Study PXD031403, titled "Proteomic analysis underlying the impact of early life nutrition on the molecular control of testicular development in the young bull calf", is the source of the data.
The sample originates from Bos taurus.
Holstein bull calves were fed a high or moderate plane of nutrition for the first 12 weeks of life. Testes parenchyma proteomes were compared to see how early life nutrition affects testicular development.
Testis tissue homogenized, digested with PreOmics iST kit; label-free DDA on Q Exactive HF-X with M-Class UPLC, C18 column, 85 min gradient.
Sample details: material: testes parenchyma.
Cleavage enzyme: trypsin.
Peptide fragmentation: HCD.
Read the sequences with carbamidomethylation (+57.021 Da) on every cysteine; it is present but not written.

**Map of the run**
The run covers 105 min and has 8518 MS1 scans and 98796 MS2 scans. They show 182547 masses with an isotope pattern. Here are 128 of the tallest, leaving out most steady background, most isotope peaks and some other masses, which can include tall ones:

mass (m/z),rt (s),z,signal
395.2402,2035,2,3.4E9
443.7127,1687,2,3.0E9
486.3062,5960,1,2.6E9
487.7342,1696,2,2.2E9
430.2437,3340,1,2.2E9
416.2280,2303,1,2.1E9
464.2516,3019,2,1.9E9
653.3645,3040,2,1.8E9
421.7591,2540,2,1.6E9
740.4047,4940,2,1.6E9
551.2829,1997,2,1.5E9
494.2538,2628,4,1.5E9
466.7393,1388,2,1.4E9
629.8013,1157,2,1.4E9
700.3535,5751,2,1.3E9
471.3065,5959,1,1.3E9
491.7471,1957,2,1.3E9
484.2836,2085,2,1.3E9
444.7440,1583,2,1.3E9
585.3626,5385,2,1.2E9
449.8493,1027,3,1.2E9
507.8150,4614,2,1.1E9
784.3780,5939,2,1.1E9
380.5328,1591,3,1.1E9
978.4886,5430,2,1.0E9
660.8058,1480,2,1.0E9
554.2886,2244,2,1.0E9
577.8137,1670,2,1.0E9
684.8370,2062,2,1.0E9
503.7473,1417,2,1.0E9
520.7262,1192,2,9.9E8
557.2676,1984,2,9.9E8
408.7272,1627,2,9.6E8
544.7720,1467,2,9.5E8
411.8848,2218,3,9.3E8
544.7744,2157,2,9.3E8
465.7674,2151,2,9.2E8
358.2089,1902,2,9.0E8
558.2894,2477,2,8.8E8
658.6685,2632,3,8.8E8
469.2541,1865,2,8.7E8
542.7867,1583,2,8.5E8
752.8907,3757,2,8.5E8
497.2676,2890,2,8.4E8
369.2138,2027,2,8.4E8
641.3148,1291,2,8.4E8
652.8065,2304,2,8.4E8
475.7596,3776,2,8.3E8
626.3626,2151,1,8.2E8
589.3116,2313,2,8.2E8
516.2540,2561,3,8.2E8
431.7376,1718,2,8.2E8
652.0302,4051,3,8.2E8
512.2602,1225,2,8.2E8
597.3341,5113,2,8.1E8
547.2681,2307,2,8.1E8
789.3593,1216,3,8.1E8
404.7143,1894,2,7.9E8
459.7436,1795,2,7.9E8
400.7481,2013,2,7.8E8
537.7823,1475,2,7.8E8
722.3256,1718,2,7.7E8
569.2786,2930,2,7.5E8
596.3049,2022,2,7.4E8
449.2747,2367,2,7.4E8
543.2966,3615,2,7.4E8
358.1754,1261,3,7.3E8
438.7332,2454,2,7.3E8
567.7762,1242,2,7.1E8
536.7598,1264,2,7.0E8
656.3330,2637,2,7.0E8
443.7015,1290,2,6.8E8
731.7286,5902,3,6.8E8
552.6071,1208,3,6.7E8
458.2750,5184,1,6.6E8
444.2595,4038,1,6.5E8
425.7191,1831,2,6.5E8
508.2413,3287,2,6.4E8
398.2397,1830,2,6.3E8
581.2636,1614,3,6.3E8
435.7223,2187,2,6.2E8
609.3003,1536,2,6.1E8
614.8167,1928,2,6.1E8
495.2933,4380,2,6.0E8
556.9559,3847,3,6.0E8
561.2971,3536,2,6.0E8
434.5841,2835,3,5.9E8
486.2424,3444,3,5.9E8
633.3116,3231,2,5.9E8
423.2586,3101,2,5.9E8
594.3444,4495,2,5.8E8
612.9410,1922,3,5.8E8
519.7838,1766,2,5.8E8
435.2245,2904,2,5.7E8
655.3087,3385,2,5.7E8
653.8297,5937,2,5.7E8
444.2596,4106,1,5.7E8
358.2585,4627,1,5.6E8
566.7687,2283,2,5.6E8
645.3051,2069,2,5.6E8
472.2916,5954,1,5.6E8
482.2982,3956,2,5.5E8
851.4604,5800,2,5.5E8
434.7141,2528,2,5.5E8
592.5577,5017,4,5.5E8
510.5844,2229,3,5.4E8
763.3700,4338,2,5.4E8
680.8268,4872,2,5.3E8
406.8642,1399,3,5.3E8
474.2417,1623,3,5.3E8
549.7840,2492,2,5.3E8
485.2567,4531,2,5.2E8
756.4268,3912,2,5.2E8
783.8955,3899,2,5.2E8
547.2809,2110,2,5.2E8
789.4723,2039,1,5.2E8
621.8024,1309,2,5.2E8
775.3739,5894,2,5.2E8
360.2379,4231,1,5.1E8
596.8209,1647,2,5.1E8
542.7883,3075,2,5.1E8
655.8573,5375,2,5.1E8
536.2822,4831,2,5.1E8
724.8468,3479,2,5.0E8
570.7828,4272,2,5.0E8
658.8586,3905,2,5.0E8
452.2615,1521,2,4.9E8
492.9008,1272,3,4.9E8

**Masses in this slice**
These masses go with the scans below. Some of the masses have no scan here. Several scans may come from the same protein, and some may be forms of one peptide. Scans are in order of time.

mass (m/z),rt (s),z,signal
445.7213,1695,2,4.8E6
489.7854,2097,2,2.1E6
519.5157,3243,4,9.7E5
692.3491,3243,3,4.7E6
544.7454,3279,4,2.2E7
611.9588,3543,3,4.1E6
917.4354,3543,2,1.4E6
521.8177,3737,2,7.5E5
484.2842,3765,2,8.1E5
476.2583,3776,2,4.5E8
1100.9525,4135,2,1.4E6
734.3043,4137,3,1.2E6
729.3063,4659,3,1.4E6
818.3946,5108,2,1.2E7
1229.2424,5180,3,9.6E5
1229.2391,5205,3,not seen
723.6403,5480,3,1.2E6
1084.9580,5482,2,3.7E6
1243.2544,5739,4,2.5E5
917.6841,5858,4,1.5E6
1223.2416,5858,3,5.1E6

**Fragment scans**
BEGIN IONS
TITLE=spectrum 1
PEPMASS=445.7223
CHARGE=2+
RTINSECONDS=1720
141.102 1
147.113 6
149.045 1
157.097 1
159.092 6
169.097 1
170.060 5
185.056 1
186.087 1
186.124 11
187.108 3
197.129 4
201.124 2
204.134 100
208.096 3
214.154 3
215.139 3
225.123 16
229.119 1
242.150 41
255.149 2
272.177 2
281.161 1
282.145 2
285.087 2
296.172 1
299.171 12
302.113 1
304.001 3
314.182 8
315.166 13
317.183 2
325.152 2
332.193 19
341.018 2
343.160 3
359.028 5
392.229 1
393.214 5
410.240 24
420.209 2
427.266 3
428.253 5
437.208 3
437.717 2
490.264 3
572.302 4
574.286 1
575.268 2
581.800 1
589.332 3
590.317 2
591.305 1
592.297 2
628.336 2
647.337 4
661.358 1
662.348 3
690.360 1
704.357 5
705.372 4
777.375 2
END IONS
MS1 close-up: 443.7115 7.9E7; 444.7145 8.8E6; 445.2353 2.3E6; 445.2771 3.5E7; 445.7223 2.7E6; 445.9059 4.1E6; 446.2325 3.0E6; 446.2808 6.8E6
Rank 1: WDVSGQAK (90%)
Source protein: Ig-like domain-containing protein (BoLA, F1MZQ5)
Identified fragments: 147.113 (y1), 159.092 (immonium W), 201.124 (y2-NH3), 302.113 (b2), 437.208 (p-NH3²⁺), 490.264 (y5), 572.302 (y6-NH3), 589.332 (y6), 704.357 (y7)

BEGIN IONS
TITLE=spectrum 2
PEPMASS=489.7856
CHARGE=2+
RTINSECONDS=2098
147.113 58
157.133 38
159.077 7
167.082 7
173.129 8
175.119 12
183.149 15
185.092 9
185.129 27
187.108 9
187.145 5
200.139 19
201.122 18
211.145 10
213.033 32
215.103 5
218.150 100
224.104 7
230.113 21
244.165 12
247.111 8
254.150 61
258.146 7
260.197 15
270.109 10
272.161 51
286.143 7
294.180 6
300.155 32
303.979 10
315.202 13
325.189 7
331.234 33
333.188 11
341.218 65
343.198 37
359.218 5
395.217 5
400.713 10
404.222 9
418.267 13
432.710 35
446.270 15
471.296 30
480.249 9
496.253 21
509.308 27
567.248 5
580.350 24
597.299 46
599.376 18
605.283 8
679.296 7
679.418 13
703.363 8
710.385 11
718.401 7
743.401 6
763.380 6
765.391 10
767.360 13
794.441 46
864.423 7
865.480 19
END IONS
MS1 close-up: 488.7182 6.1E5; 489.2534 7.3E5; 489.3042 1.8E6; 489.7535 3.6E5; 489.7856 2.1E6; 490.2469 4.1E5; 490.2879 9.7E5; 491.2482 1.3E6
Rank 1: LADVAPAPPK (99%)
Source protein: Histone-lysine N-methyltransferase 2B (KMT2B, E1BKN0)
Identified fragments: 147.113 (y1), 157.133 (a2), 185.129 (b2), 244.165 (y2), 272.161 (a3), 300.155 (b3), 341.218 (y3), 509.308 (y5), 580.350 (y6), 679.418 (y7), 794.441 (y8), 865.480 (y9)

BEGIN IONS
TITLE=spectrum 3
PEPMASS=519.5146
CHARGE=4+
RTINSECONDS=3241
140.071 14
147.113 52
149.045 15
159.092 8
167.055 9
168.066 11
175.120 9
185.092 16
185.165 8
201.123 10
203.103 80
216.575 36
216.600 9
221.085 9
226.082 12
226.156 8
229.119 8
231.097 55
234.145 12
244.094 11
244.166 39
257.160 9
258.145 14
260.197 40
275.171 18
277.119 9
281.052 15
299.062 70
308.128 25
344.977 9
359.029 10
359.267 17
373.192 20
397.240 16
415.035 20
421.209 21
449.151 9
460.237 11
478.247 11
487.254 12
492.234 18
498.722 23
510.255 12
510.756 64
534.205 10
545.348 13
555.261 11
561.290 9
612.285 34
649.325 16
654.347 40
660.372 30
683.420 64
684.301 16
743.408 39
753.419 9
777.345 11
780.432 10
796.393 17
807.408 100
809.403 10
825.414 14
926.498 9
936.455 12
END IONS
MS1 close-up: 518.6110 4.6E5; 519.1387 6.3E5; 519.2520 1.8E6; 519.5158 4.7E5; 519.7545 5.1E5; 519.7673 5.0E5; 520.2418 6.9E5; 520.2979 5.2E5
Rank 1: IKHDSGDQDINVVSGYISK (90%)
Source protein: 5'-nucleotidase (NT5E, Q05927)
Identified fragments: 147.113 (y1), 234.145 (y2), 498.722 (b9²⁺), 555.261 (b10²⁺), 612.285 (b11²⁺), 654.347 (y6), 753.419 (y7)
Probable co-eluting peptide: TEM[Oxidation]DWVLK/2 at m/z 519.25, with 231.097 (b2), 260.197 (y2), 359.267 (y3), 545.348 (y4), 660.372 (y5), 807.408 (y6), 936.455 (y7)

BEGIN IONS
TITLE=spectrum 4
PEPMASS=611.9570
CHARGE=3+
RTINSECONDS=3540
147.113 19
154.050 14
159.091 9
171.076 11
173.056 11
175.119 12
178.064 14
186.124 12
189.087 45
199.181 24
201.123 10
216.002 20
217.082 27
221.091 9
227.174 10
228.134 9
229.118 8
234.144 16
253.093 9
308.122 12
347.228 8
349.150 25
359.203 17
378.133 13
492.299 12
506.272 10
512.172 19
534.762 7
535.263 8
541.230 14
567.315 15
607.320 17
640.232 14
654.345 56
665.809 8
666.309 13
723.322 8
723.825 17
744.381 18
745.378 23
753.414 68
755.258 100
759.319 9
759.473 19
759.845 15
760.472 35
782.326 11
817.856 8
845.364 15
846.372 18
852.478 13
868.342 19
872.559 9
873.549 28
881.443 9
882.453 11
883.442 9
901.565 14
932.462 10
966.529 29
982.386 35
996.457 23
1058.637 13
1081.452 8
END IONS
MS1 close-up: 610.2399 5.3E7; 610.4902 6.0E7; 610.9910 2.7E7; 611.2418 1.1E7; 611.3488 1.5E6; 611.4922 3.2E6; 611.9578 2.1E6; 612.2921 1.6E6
Against scan 3, the neutral mass is about 241.18 Da lighter. Shared peaks include scan 3's y1, y2, y6 and y7. Moved by the same mass, divided by the ion's charge: that scan's b9²⁺ to 378.133 (b7²⁺ here).
Rank 1: HDSGDQDINVVSGYISK (99%)
Source protein: 5'-nucleotidase (NT5E, Q05927)
Identified fragments: 147.113 (y1), 234.144 (y2), 253.093 (b2), 308.122 (internal-SGY), 347.228 (y3), 378.133 (b7²⁺), 512.172 (b5), 541.230 (b10²⁺), 567.315 (y5), 640.232 (b6), 654.345 (y6), 753.414 (y7), 755.258 (b7), 852.478 (y8), 868.342 (b8), 966.529 (y9), 982.386 (b9), 1081.452 (b10)

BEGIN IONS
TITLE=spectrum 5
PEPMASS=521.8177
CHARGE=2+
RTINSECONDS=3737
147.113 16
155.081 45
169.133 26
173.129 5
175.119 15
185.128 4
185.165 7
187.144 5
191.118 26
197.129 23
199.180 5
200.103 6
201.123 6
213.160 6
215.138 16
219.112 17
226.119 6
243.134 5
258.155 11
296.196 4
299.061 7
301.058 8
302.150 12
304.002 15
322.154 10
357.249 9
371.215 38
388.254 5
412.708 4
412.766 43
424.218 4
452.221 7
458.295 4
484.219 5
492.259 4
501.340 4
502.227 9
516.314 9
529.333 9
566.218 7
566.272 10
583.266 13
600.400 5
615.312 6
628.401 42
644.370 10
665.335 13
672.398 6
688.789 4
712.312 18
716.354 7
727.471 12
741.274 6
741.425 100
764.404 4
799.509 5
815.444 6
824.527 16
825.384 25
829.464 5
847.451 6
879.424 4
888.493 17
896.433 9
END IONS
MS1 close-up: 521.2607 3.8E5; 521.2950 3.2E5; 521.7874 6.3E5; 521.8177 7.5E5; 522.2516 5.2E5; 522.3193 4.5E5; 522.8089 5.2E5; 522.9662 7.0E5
Rank 1: FAPVVATPIK (99%)
Source protein: Histone-lysine N-methyltransferase 2B (KMT2B, E1BKN0)
Identified fragments: 147.113 (y1), 191.118 (a2), 219.112 (b2), 296.196 (internal-PVV), 357.249 (y3), 412.766 (y8²⁺), 458.295 (y4), 529.333 (y5), 628.401 (y6), 727.471 (y7), 824.527 (y8)

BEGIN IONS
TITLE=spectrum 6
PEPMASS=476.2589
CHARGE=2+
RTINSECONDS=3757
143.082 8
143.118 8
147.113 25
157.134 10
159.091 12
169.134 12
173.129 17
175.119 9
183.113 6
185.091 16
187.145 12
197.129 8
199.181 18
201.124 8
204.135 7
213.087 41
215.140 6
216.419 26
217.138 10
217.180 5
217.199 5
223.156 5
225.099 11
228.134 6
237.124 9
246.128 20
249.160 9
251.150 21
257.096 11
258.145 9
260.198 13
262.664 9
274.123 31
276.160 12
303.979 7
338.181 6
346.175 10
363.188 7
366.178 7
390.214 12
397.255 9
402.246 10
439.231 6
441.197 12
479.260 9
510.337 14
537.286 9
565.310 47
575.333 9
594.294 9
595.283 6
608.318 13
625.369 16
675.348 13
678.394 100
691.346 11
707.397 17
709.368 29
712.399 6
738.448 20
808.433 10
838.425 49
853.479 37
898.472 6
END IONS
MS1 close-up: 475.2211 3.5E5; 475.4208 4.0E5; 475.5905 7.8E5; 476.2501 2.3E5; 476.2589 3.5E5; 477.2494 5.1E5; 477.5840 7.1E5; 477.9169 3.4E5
Rank 1: LCLYNLR (99%)
Source protein: Ig-like domain-containing protein (BoLA, F1MZQ5)
Identified fragments: 175.119 (y1), 246.128 (a2), 274.123 (b2), 402.246 (y3), 565.310 (y4), 678.394 (y5), 838.425 (y6)
Probable co-eluting peptide: AAVTAFWGK/2 at m/z 475.76, with 143.082 (b2), 147.113 (y1), 204.135 (y2), 390.214 (y3), 537.286 (y4), 608.318 (y5), 709.368 (y6), 808.433 (y7)

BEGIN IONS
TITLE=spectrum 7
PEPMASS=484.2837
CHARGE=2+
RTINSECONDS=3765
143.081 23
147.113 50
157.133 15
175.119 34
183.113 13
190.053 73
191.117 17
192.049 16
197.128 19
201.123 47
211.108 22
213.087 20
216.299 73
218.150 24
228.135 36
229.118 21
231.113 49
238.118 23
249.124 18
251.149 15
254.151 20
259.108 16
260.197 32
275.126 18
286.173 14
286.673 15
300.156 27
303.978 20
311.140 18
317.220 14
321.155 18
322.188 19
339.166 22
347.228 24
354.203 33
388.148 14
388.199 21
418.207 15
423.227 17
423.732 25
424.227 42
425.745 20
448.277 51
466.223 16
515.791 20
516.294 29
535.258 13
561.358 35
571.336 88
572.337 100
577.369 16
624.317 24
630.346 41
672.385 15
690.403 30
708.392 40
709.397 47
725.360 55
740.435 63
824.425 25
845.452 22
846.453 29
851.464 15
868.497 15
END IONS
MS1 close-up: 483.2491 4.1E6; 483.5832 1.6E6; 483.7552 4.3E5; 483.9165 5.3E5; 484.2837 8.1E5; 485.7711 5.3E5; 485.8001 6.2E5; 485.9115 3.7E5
Rank 1: VQYFLVAK (99%)
Source protein: Laforin (EPM2A, A5PK37)
Identified fragments: 147.113 (y1), 201.123 (y2-NH3), 211.108 (b2-NH3), 218.150 (y2), 228.135 (b2), 317.220 (y3), 577.369 (y5), 740.435 (y6), 851.464 (y7-NH3), 868.497 (y7)

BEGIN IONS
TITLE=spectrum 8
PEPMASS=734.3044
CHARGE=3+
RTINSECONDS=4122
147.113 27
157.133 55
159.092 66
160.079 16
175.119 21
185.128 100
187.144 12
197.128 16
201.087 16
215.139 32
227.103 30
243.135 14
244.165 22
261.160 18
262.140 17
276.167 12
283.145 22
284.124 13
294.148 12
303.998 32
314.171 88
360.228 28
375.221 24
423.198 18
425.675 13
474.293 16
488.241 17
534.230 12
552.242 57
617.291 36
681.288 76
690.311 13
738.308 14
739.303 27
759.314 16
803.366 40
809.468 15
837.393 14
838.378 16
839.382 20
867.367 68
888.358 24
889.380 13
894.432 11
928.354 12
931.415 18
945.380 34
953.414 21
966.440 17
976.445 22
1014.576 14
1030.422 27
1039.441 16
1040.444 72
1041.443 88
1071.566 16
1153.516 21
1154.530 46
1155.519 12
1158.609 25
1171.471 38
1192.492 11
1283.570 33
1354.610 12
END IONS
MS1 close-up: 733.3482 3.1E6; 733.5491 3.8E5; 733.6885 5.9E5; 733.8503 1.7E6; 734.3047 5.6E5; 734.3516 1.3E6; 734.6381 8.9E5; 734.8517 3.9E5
Rank 1: APWM[Oxidation]EQEGPEYWEEM[Oxidation]TR (99%)
Source protein: Ig-like domain-containing protein (BoLA, F1MZQ5)
Identified fragments: 159.092 (immonium W), 175.119 (y1), 276.167 (y2), 284.124 (internal-EGP), 423.198 (y3), 425.675 (y6-NH3²⁺), 534.230 (y4-H2O), 552.242 (y4), 617.291 (y5-CH4SO), 681.288 (y5), 759.314 (b6), 803.366 (y6-CH4SO), 867.367 (y6), 888.358 (b7), 928.354 (b8-NH3), 945.380 (b8), 1030.422 (y7), 1171.471 (b10)

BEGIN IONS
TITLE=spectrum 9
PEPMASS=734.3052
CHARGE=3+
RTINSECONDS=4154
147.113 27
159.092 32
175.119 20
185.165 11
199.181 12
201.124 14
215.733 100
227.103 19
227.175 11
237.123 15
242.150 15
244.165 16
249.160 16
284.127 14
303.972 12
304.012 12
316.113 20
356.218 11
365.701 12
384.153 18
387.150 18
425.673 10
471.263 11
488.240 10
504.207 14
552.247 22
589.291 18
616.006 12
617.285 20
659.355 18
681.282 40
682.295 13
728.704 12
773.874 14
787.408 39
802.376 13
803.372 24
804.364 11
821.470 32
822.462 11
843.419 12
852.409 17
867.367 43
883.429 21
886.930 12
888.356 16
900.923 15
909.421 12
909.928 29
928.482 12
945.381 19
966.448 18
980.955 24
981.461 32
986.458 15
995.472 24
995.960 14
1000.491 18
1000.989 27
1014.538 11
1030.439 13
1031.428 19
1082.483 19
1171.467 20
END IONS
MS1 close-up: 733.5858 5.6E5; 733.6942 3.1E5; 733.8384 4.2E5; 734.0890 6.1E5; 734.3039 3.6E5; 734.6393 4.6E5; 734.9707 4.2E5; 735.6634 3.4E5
Same precursor as scan 8. Recurring here: scan 8's b7, b8, b10, y1, y4, y5, y6 and y7.
Rank 1: APWM[Oxidation]EQEGPEYWEEM[Oxidation]TR (90%)
Source protein: Ig-like domain-containing protein (BoLA, F1MZQ5)
Identified fragments: 159.092 (immonium W), 175.119 (y1), 425.673 (y6-NH3²⁺), 552.247 (y4), 617.285 (y5-CH4SO), 681.282 (y5), 803.372 (y6-CH4SO), 867.367 (y6), 888.356 (b7), 945.381 (b8), 1030.439 (y7), 1171.467 (b10)

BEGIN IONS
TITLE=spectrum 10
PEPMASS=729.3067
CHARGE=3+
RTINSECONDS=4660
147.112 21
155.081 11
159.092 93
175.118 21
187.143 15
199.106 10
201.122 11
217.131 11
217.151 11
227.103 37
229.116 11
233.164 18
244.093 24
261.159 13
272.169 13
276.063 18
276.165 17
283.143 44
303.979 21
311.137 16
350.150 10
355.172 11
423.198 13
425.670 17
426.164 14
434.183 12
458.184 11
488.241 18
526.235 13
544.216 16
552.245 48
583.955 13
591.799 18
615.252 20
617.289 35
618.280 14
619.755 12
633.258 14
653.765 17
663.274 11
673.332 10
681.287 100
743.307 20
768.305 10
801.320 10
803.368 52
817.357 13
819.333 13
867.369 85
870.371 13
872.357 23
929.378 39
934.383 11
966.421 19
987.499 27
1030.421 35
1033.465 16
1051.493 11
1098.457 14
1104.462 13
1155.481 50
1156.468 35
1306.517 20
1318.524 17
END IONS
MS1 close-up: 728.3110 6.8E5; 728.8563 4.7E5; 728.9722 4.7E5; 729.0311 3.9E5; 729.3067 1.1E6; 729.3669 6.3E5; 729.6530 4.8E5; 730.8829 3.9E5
Rank 1: APWMEQEGPEYWEEM[Oxidation]TR via the M+1 peak (99%)
Source protein: Ig-like domain-containing protein (BoLA, F1MZQ5)
Identified fragments: 155.081 (internal-GP), 159.092 (immonium W), 175.118 (y1), 199.106 (internal-PE-CO), 227.103 (internal-PE), 276.165 (y2), 350.150 (internal-YW), 355.172 (b3), 423.198 (y3), 425.670 (y6-NH3²⁺), 434.183 (y6²⁺), 488.241 (y4-CH4SO), 544.216 (internal-PWME), 552.245 (y4), 615.252 (b5), 617.289 (y5-CH4SO), 619.755 (y9-H2O²⁺), 663.274 (y5-H2O), 681.287 (y5), 743.307 (b6), 801.320 (internal-PWMEQE), 803.368 (y6-CH4SO), 867.369 (y6), 872.357 (b7), 929.378 (b8), 966.421 (y7-CH4SO), 1030.421 (y7), 1155.481 (b10), 1318.524 (b11)

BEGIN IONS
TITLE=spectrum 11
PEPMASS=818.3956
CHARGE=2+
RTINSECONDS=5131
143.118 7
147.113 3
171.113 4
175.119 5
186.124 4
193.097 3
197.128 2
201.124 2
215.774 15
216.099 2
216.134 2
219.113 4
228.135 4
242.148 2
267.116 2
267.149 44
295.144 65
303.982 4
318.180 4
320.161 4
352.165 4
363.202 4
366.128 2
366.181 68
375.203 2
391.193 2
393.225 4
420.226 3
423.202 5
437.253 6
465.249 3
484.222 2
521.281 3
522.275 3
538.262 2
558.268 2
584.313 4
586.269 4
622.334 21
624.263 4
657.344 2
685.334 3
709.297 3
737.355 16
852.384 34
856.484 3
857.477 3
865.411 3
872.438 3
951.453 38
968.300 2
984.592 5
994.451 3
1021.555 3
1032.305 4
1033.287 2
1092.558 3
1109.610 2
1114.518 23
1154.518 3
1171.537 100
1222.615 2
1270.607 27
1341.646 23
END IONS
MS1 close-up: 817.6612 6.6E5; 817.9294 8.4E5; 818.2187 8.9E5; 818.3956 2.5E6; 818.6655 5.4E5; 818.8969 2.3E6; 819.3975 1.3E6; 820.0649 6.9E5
Rank 1: FFAVGYVDDTQFAR (99%)
Source protein: Ig-like domain-containing protein (BoLA, F1MZQ5)
Identified fragments: 143.118 (internal-AV-CO), 171.113 (internal-AV), 175.119 (y1), 219.113 (internal-FA), 228.135 (internal-AVG), 267.149 (a2), 295.144 (b2), 318.180 (internal-FAV), 320.161 (internal-VGY), 366.181 (b3), 375.203 (internal-FAVG), 393.225 (y3), 437.253 (a4), 465.249 (b4), 521.281 (y4), 522.275 (b5), 586.269 (y10²⁺), 622.334 (y5), 657.344 (a6), 685.334 (b6), 737.355 (y6), 852.384 (y7), 951.453 (y8), 1114.518 (y9), 1154.518 (y10-NH3), 1171.537 (y10), 1270.607 (y11), 1341.646 (y12)

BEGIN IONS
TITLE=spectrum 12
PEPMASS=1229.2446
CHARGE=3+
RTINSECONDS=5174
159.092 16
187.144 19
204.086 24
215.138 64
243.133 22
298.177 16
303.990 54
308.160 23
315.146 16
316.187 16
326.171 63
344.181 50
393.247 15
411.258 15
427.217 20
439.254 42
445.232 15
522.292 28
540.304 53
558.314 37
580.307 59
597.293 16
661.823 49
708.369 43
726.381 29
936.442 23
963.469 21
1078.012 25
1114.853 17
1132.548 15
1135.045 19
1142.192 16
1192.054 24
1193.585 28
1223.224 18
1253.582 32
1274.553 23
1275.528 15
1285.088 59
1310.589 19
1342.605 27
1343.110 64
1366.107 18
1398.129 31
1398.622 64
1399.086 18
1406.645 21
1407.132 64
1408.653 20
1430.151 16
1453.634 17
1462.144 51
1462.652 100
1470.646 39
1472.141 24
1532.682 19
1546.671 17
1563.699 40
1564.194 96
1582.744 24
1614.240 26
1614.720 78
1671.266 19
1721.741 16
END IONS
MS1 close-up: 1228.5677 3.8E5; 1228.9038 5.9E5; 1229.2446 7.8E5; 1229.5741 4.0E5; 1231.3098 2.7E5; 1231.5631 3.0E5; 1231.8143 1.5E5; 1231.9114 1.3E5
Rank 1: EITLTWQQDGEDLTQDM[Oxidation]ELVETRPSGDGTFQK via the M+2 peak (85%)
Source protein: Ig-like domain-containing protein (BoLA, F1MZQ5)
Identified fragments: 159.092 (immonium W), 215.138 (a2), 243.133 (b2), 315.146 (internal-WQ), 316.187 (a3), 326.171 (b3-H2O), 344.181 (b3), 439.254 (b4-H2O), 540.304 (b5-H2O), 558.314 (b5), 580.307 (y5), 597.293 (y11²⁺), 661.823 (y12²⁺), 726.381 (b6-H2O), 936.442 (y9), 1078.012 (y19²⁺), 1192.054 (y21²⁺), 1193.585 (y11), 1285.088 (y23²⁺), 1342.605 (y24²⁺), 1343.110 (y24²⁺+i), 1366.107 (b23-NH3²⁺), 1398.129 (y25-NH3²⁺), 1398.622 (b12-H2O), 1406.645 (y25²⁺), 1462.144 (y26-NH3²⁺), 1462.652 (y26-NH3²⁺+i), 1470.646 (y26²⁺), 1563.699 (y27²⁺), 1564.194 (y27²⁺+i), 1614.240 (y28²⁺)

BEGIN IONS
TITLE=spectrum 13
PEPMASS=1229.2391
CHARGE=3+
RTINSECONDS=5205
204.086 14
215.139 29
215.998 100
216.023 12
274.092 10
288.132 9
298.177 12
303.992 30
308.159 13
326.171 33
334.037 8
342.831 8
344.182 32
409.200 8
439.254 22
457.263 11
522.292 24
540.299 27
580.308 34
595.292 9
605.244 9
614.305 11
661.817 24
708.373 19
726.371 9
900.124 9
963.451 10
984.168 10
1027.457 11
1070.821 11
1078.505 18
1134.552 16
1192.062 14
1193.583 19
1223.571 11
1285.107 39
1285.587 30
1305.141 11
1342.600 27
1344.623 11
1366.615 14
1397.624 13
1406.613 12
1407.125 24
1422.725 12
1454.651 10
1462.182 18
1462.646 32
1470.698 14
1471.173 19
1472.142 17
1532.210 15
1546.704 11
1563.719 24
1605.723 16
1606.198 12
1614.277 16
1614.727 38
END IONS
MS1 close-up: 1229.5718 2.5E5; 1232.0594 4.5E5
Rank 1: EITLTWQQ[Deamidated]DGEDLTQDM[Oxidation]ELVETRPSGDGTFQK via the M+1 peak (55%) or EITLTWQQDGEDLTQDM[Oxidation]ELVETRPSGDGTFQK via the M+2 peak (20%) or EITLTWQ[Deamidated]QDGEDLTQDM[Oxidation]ELVETRPSGDGTFQK via the M+1 peak (10%)
The 1 Da shift has two readings: isotope or deamidation.
Source protein: Ig-like domain-containing protein (BoLA, F1MZQ5)
Identified fragments for the first candidate: 215.139 (a2), 288.132 (internal-TW), 326.171 (b3-H2O), 344.182 (b3), 439.254 (b4-H2O), 457.263 (b4), 540.299 (b5-H2O), 580.308 (y5), 661.817 (y12²⁺), 726.371 (b6-H2O), 963.451 (y17²⁺), 1134.552 (y20²⁺), 1192.062 (y21²⁺), 1193.583 (y11), 1285.107 (y23²⁺), 1342.600 (y24²⁺), 1366.615 (b23-NH3²⁺), 1407.125 (y25²⁺), 1462.646 (y26-NH3²⁺), 1471.173 (y26²⁺), 1605.723 (y28-H2O²⁺), 1606.198 (y28-NH3²⁺), 1614.727 (y28²⁺)

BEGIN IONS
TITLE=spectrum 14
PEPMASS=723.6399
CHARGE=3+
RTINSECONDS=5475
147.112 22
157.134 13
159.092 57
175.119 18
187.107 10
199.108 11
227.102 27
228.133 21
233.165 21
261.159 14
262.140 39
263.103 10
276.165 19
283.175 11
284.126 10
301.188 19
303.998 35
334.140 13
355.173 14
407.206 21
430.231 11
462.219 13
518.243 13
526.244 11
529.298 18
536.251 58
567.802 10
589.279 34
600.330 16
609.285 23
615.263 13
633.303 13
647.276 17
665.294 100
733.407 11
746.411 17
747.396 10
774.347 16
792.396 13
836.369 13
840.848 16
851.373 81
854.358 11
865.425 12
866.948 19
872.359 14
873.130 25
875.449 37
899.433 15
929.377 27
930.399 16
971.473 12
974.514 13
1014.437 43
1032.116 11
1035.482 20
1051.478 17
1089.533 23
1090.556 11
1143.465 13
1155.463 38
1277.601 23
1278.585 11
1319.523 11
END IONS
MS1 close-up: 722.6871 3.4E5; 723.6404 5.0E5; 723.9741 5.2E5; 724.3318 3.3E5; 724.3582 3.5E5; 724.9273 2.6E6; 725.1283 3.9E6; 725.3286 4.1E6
Rank 1: APWMEQEGPEYWEEMTR (99%)
Source protein: Ig-like domain-containing protein (BoLA, F1MZQ5)
Identified fragments: 159.092 (immonium W), 175.119 (y1), 199.108 (internal-PE-CO), 227.102 (internal-PE), 276.165 (y2), 284.126 (internal-EGP), 355.173 (b3), 407.206 (y3), 518.243 (y4-H2O), 536.251 (y4), 615.263 (b5), 647.276 (y5-H2O), 665.294 (y5), 851.373 (y6), 854.358 (b7-H2O), 872.359 (b7), 929.377 (b8), 1014.437 (y7), 1143.465 (y8), 1155.463 (b10)

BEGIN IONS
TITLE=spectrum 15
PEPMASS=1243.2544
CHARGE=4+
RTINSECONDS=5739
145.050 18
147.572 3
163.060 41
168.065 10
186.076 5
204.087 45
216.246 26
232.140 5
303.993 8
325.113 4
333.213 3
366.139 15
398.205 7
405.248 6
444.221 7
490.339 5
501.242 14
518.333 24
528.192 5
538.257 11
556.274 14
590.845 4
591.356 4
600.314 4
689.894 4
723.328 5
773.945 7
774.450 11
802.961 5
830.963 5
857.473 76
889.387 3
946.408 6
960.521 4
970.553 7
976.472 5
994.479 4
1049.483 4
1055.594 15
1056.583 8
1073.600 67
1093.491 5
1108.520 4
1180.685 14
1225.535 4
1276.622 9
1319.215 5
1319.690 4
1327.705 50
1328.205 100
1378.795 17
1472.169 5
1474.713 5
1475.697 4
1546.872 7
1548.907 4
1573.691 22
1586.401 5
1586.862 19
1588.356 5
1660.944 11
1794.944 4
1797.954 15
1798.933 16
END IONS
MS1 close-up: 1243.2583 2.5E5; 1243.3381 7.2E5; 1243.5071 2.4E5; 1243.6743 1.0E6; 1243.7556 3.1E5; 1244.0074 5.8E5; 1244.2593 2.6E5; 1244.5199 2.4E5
Rank 1: GYYN[Glycan:HexNAc2Hex10]QSEAESHILQVMFGCEVGPDGR (90%)
Source protein: Ig-like domain-containing protein (BoLA, F1MZQ5)
Identified fragments: 168.065 (HexNAc-2H2O), 186.076 (HexNAc-H2O), 204.087 (HexNAc), 232.140 (y2), 366.139 (HexHexNAc), 444.221 (y4), 501.242 (y5), 528.192 (Hex2HexNAc), 600.314 (y6), 889.387 (y8), 946.408 (y9), 1049.483 (Y1³⁺), 1093.491 (y10), 1472.169 (Y0²⁺), 1573.691 (Y1²⁺)

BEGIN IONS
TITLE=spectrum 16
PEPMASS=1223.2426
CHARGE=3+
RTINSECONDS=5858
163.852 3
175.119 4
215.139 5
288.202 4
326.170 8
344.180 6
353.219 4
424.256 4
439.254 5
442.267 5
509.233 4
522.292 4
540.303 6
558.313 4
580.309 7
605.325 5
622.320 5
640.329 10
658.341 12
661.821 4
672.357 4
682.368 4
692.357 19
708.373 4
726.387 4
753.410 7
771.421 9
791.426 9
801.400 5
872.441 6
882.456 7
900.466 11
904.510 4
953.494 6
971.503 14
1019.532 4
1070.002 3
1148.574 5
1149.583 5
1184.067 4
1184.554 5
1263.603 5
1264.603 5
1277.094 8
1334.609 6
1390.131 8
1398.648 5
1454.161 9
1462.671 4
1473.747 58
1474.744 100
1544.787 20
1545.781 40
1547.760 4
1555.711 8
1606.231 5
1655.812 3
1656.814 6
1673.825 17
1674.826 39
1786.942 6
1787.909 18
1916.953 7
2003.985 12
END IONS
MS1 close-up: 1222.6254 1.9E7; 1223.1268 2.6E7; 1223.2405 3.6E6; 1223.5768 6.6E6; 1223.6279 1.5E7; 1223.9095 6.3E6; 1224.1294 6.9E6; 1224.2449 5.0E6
Rank 1: EITLTWQQDGEDLTQDMELVETRPSGDGTFQK (90%)
Source protein: Ig-like domain-containing protein (BoLA, F1MZQ5)
Identified fragments: 215.139 (a2), 326.170 (b3-H2O), 344.180 (b3), 439.254 (b4-H2O), 540.303 (b5-H2O), 558.313 (b5), 580.309 (y5), 661.821 (y12²⁺), 726.387 (b6-H2O), 872.441 (b7), 1070.002 (y19²⁺), 1184.067 (y21²⁺), 1277.094 (y23²⁺), 1334.609 (y24²⁺), 1390.131 (y25-NH3²⁺), 1398.648 (y25²⁺), 1454.161 (y26-NH3²⁺), 1462.671 (y26²⁺), 1555.711 (y27²⁺), 1606.231 (y28²⁺)

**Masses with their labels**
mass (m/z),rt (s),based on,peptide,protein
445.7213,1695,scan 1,WDVSGQAK,BoLA
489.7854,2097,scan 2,LADVAPAPPK,KMT2B
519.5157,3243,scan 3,IKHDSGDQDINVVSGYISK,NT5E
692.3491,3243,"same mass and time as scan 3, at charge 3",IKHDSGDQDINVVSGYISK,NT5E
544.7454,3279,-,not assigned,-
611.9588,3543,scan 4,HDSGDQDINVVSGYISK,NT5E
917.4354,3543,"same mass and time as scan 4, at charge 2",HDSGDQDINVVSGYISK,NT5E
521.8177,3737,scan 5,FAPVVATPIK,KMT2B
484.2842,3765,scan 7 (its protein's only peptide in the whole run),VQYFLVAK,EPM2A (rests on one peptide)
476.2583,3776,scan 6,LCLYNLR,BoLA
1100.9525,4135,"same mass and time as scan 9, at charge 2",APWM[Oxidation]EQEGPEYWEEM[Oxidation]TR,BoLA
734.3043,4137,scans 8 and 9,APWM[Oxidation]EQEGPEYWEEM[Oxidation]TR,BoLA
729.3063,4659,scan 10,APWMEQEGPEYWEEM[Oxidation]TR via the M+1 peak,BoLA
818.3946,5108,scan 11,FFAVGYVDDTQFAR,BoLA
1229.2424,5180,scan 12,EITLTWQQDGEDLTQDM[Oxidation]ELVETRPSGDGTFQK via the M+2 peak,BoLA
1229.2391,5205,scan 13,EITLTWQQ[Deamidated]DGEDLTQDM[Oxidation]ELVETRPSGDGTFQK via the M+1 peak (uncertain),BoLA
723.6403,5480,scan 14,APWMEQEGPEYWEEMTR,BoLA
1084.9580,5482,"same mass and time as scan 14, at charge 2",APWMEQEGPEYWEEMTR,BoLA
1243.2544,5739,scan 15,GYYN[Glycan:HexNAc2Hex10]QSEAESHILQVMFGCEVGPDGR,BoLA
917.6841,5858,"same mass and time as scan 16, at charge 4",EITLTWQQDGEDLTQDMELVETRPSGDGTFQK,BoLA
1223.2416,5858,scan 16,EITLTWQQDGEDLTQDMELVETRPSGDGTFQK,BoLA

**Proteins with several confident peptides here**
- Scans 1, 6, 8, 9, 10, 11, 12, 13, 14, 15 and 16: 6 peptides of Ig-like domain-containing protein (BoLA, F1MZQ5). These scans cover residues 43-56, 70-86, 97-129, 168-175 and 233-264 of its 360 residues.
- Scans 2 and 5: 2 peptides of Histone-lysine N-methyltransferase 2B (KMT2B, E1BKN0). These scans cover residues 166-175 and 697-706 of its 2711 residues.
- Scans 3 and 4: 2 peptides of 5'-nucleotidase (NT5E, Q05927). These scans cover residues 516-534 of its 574 residues.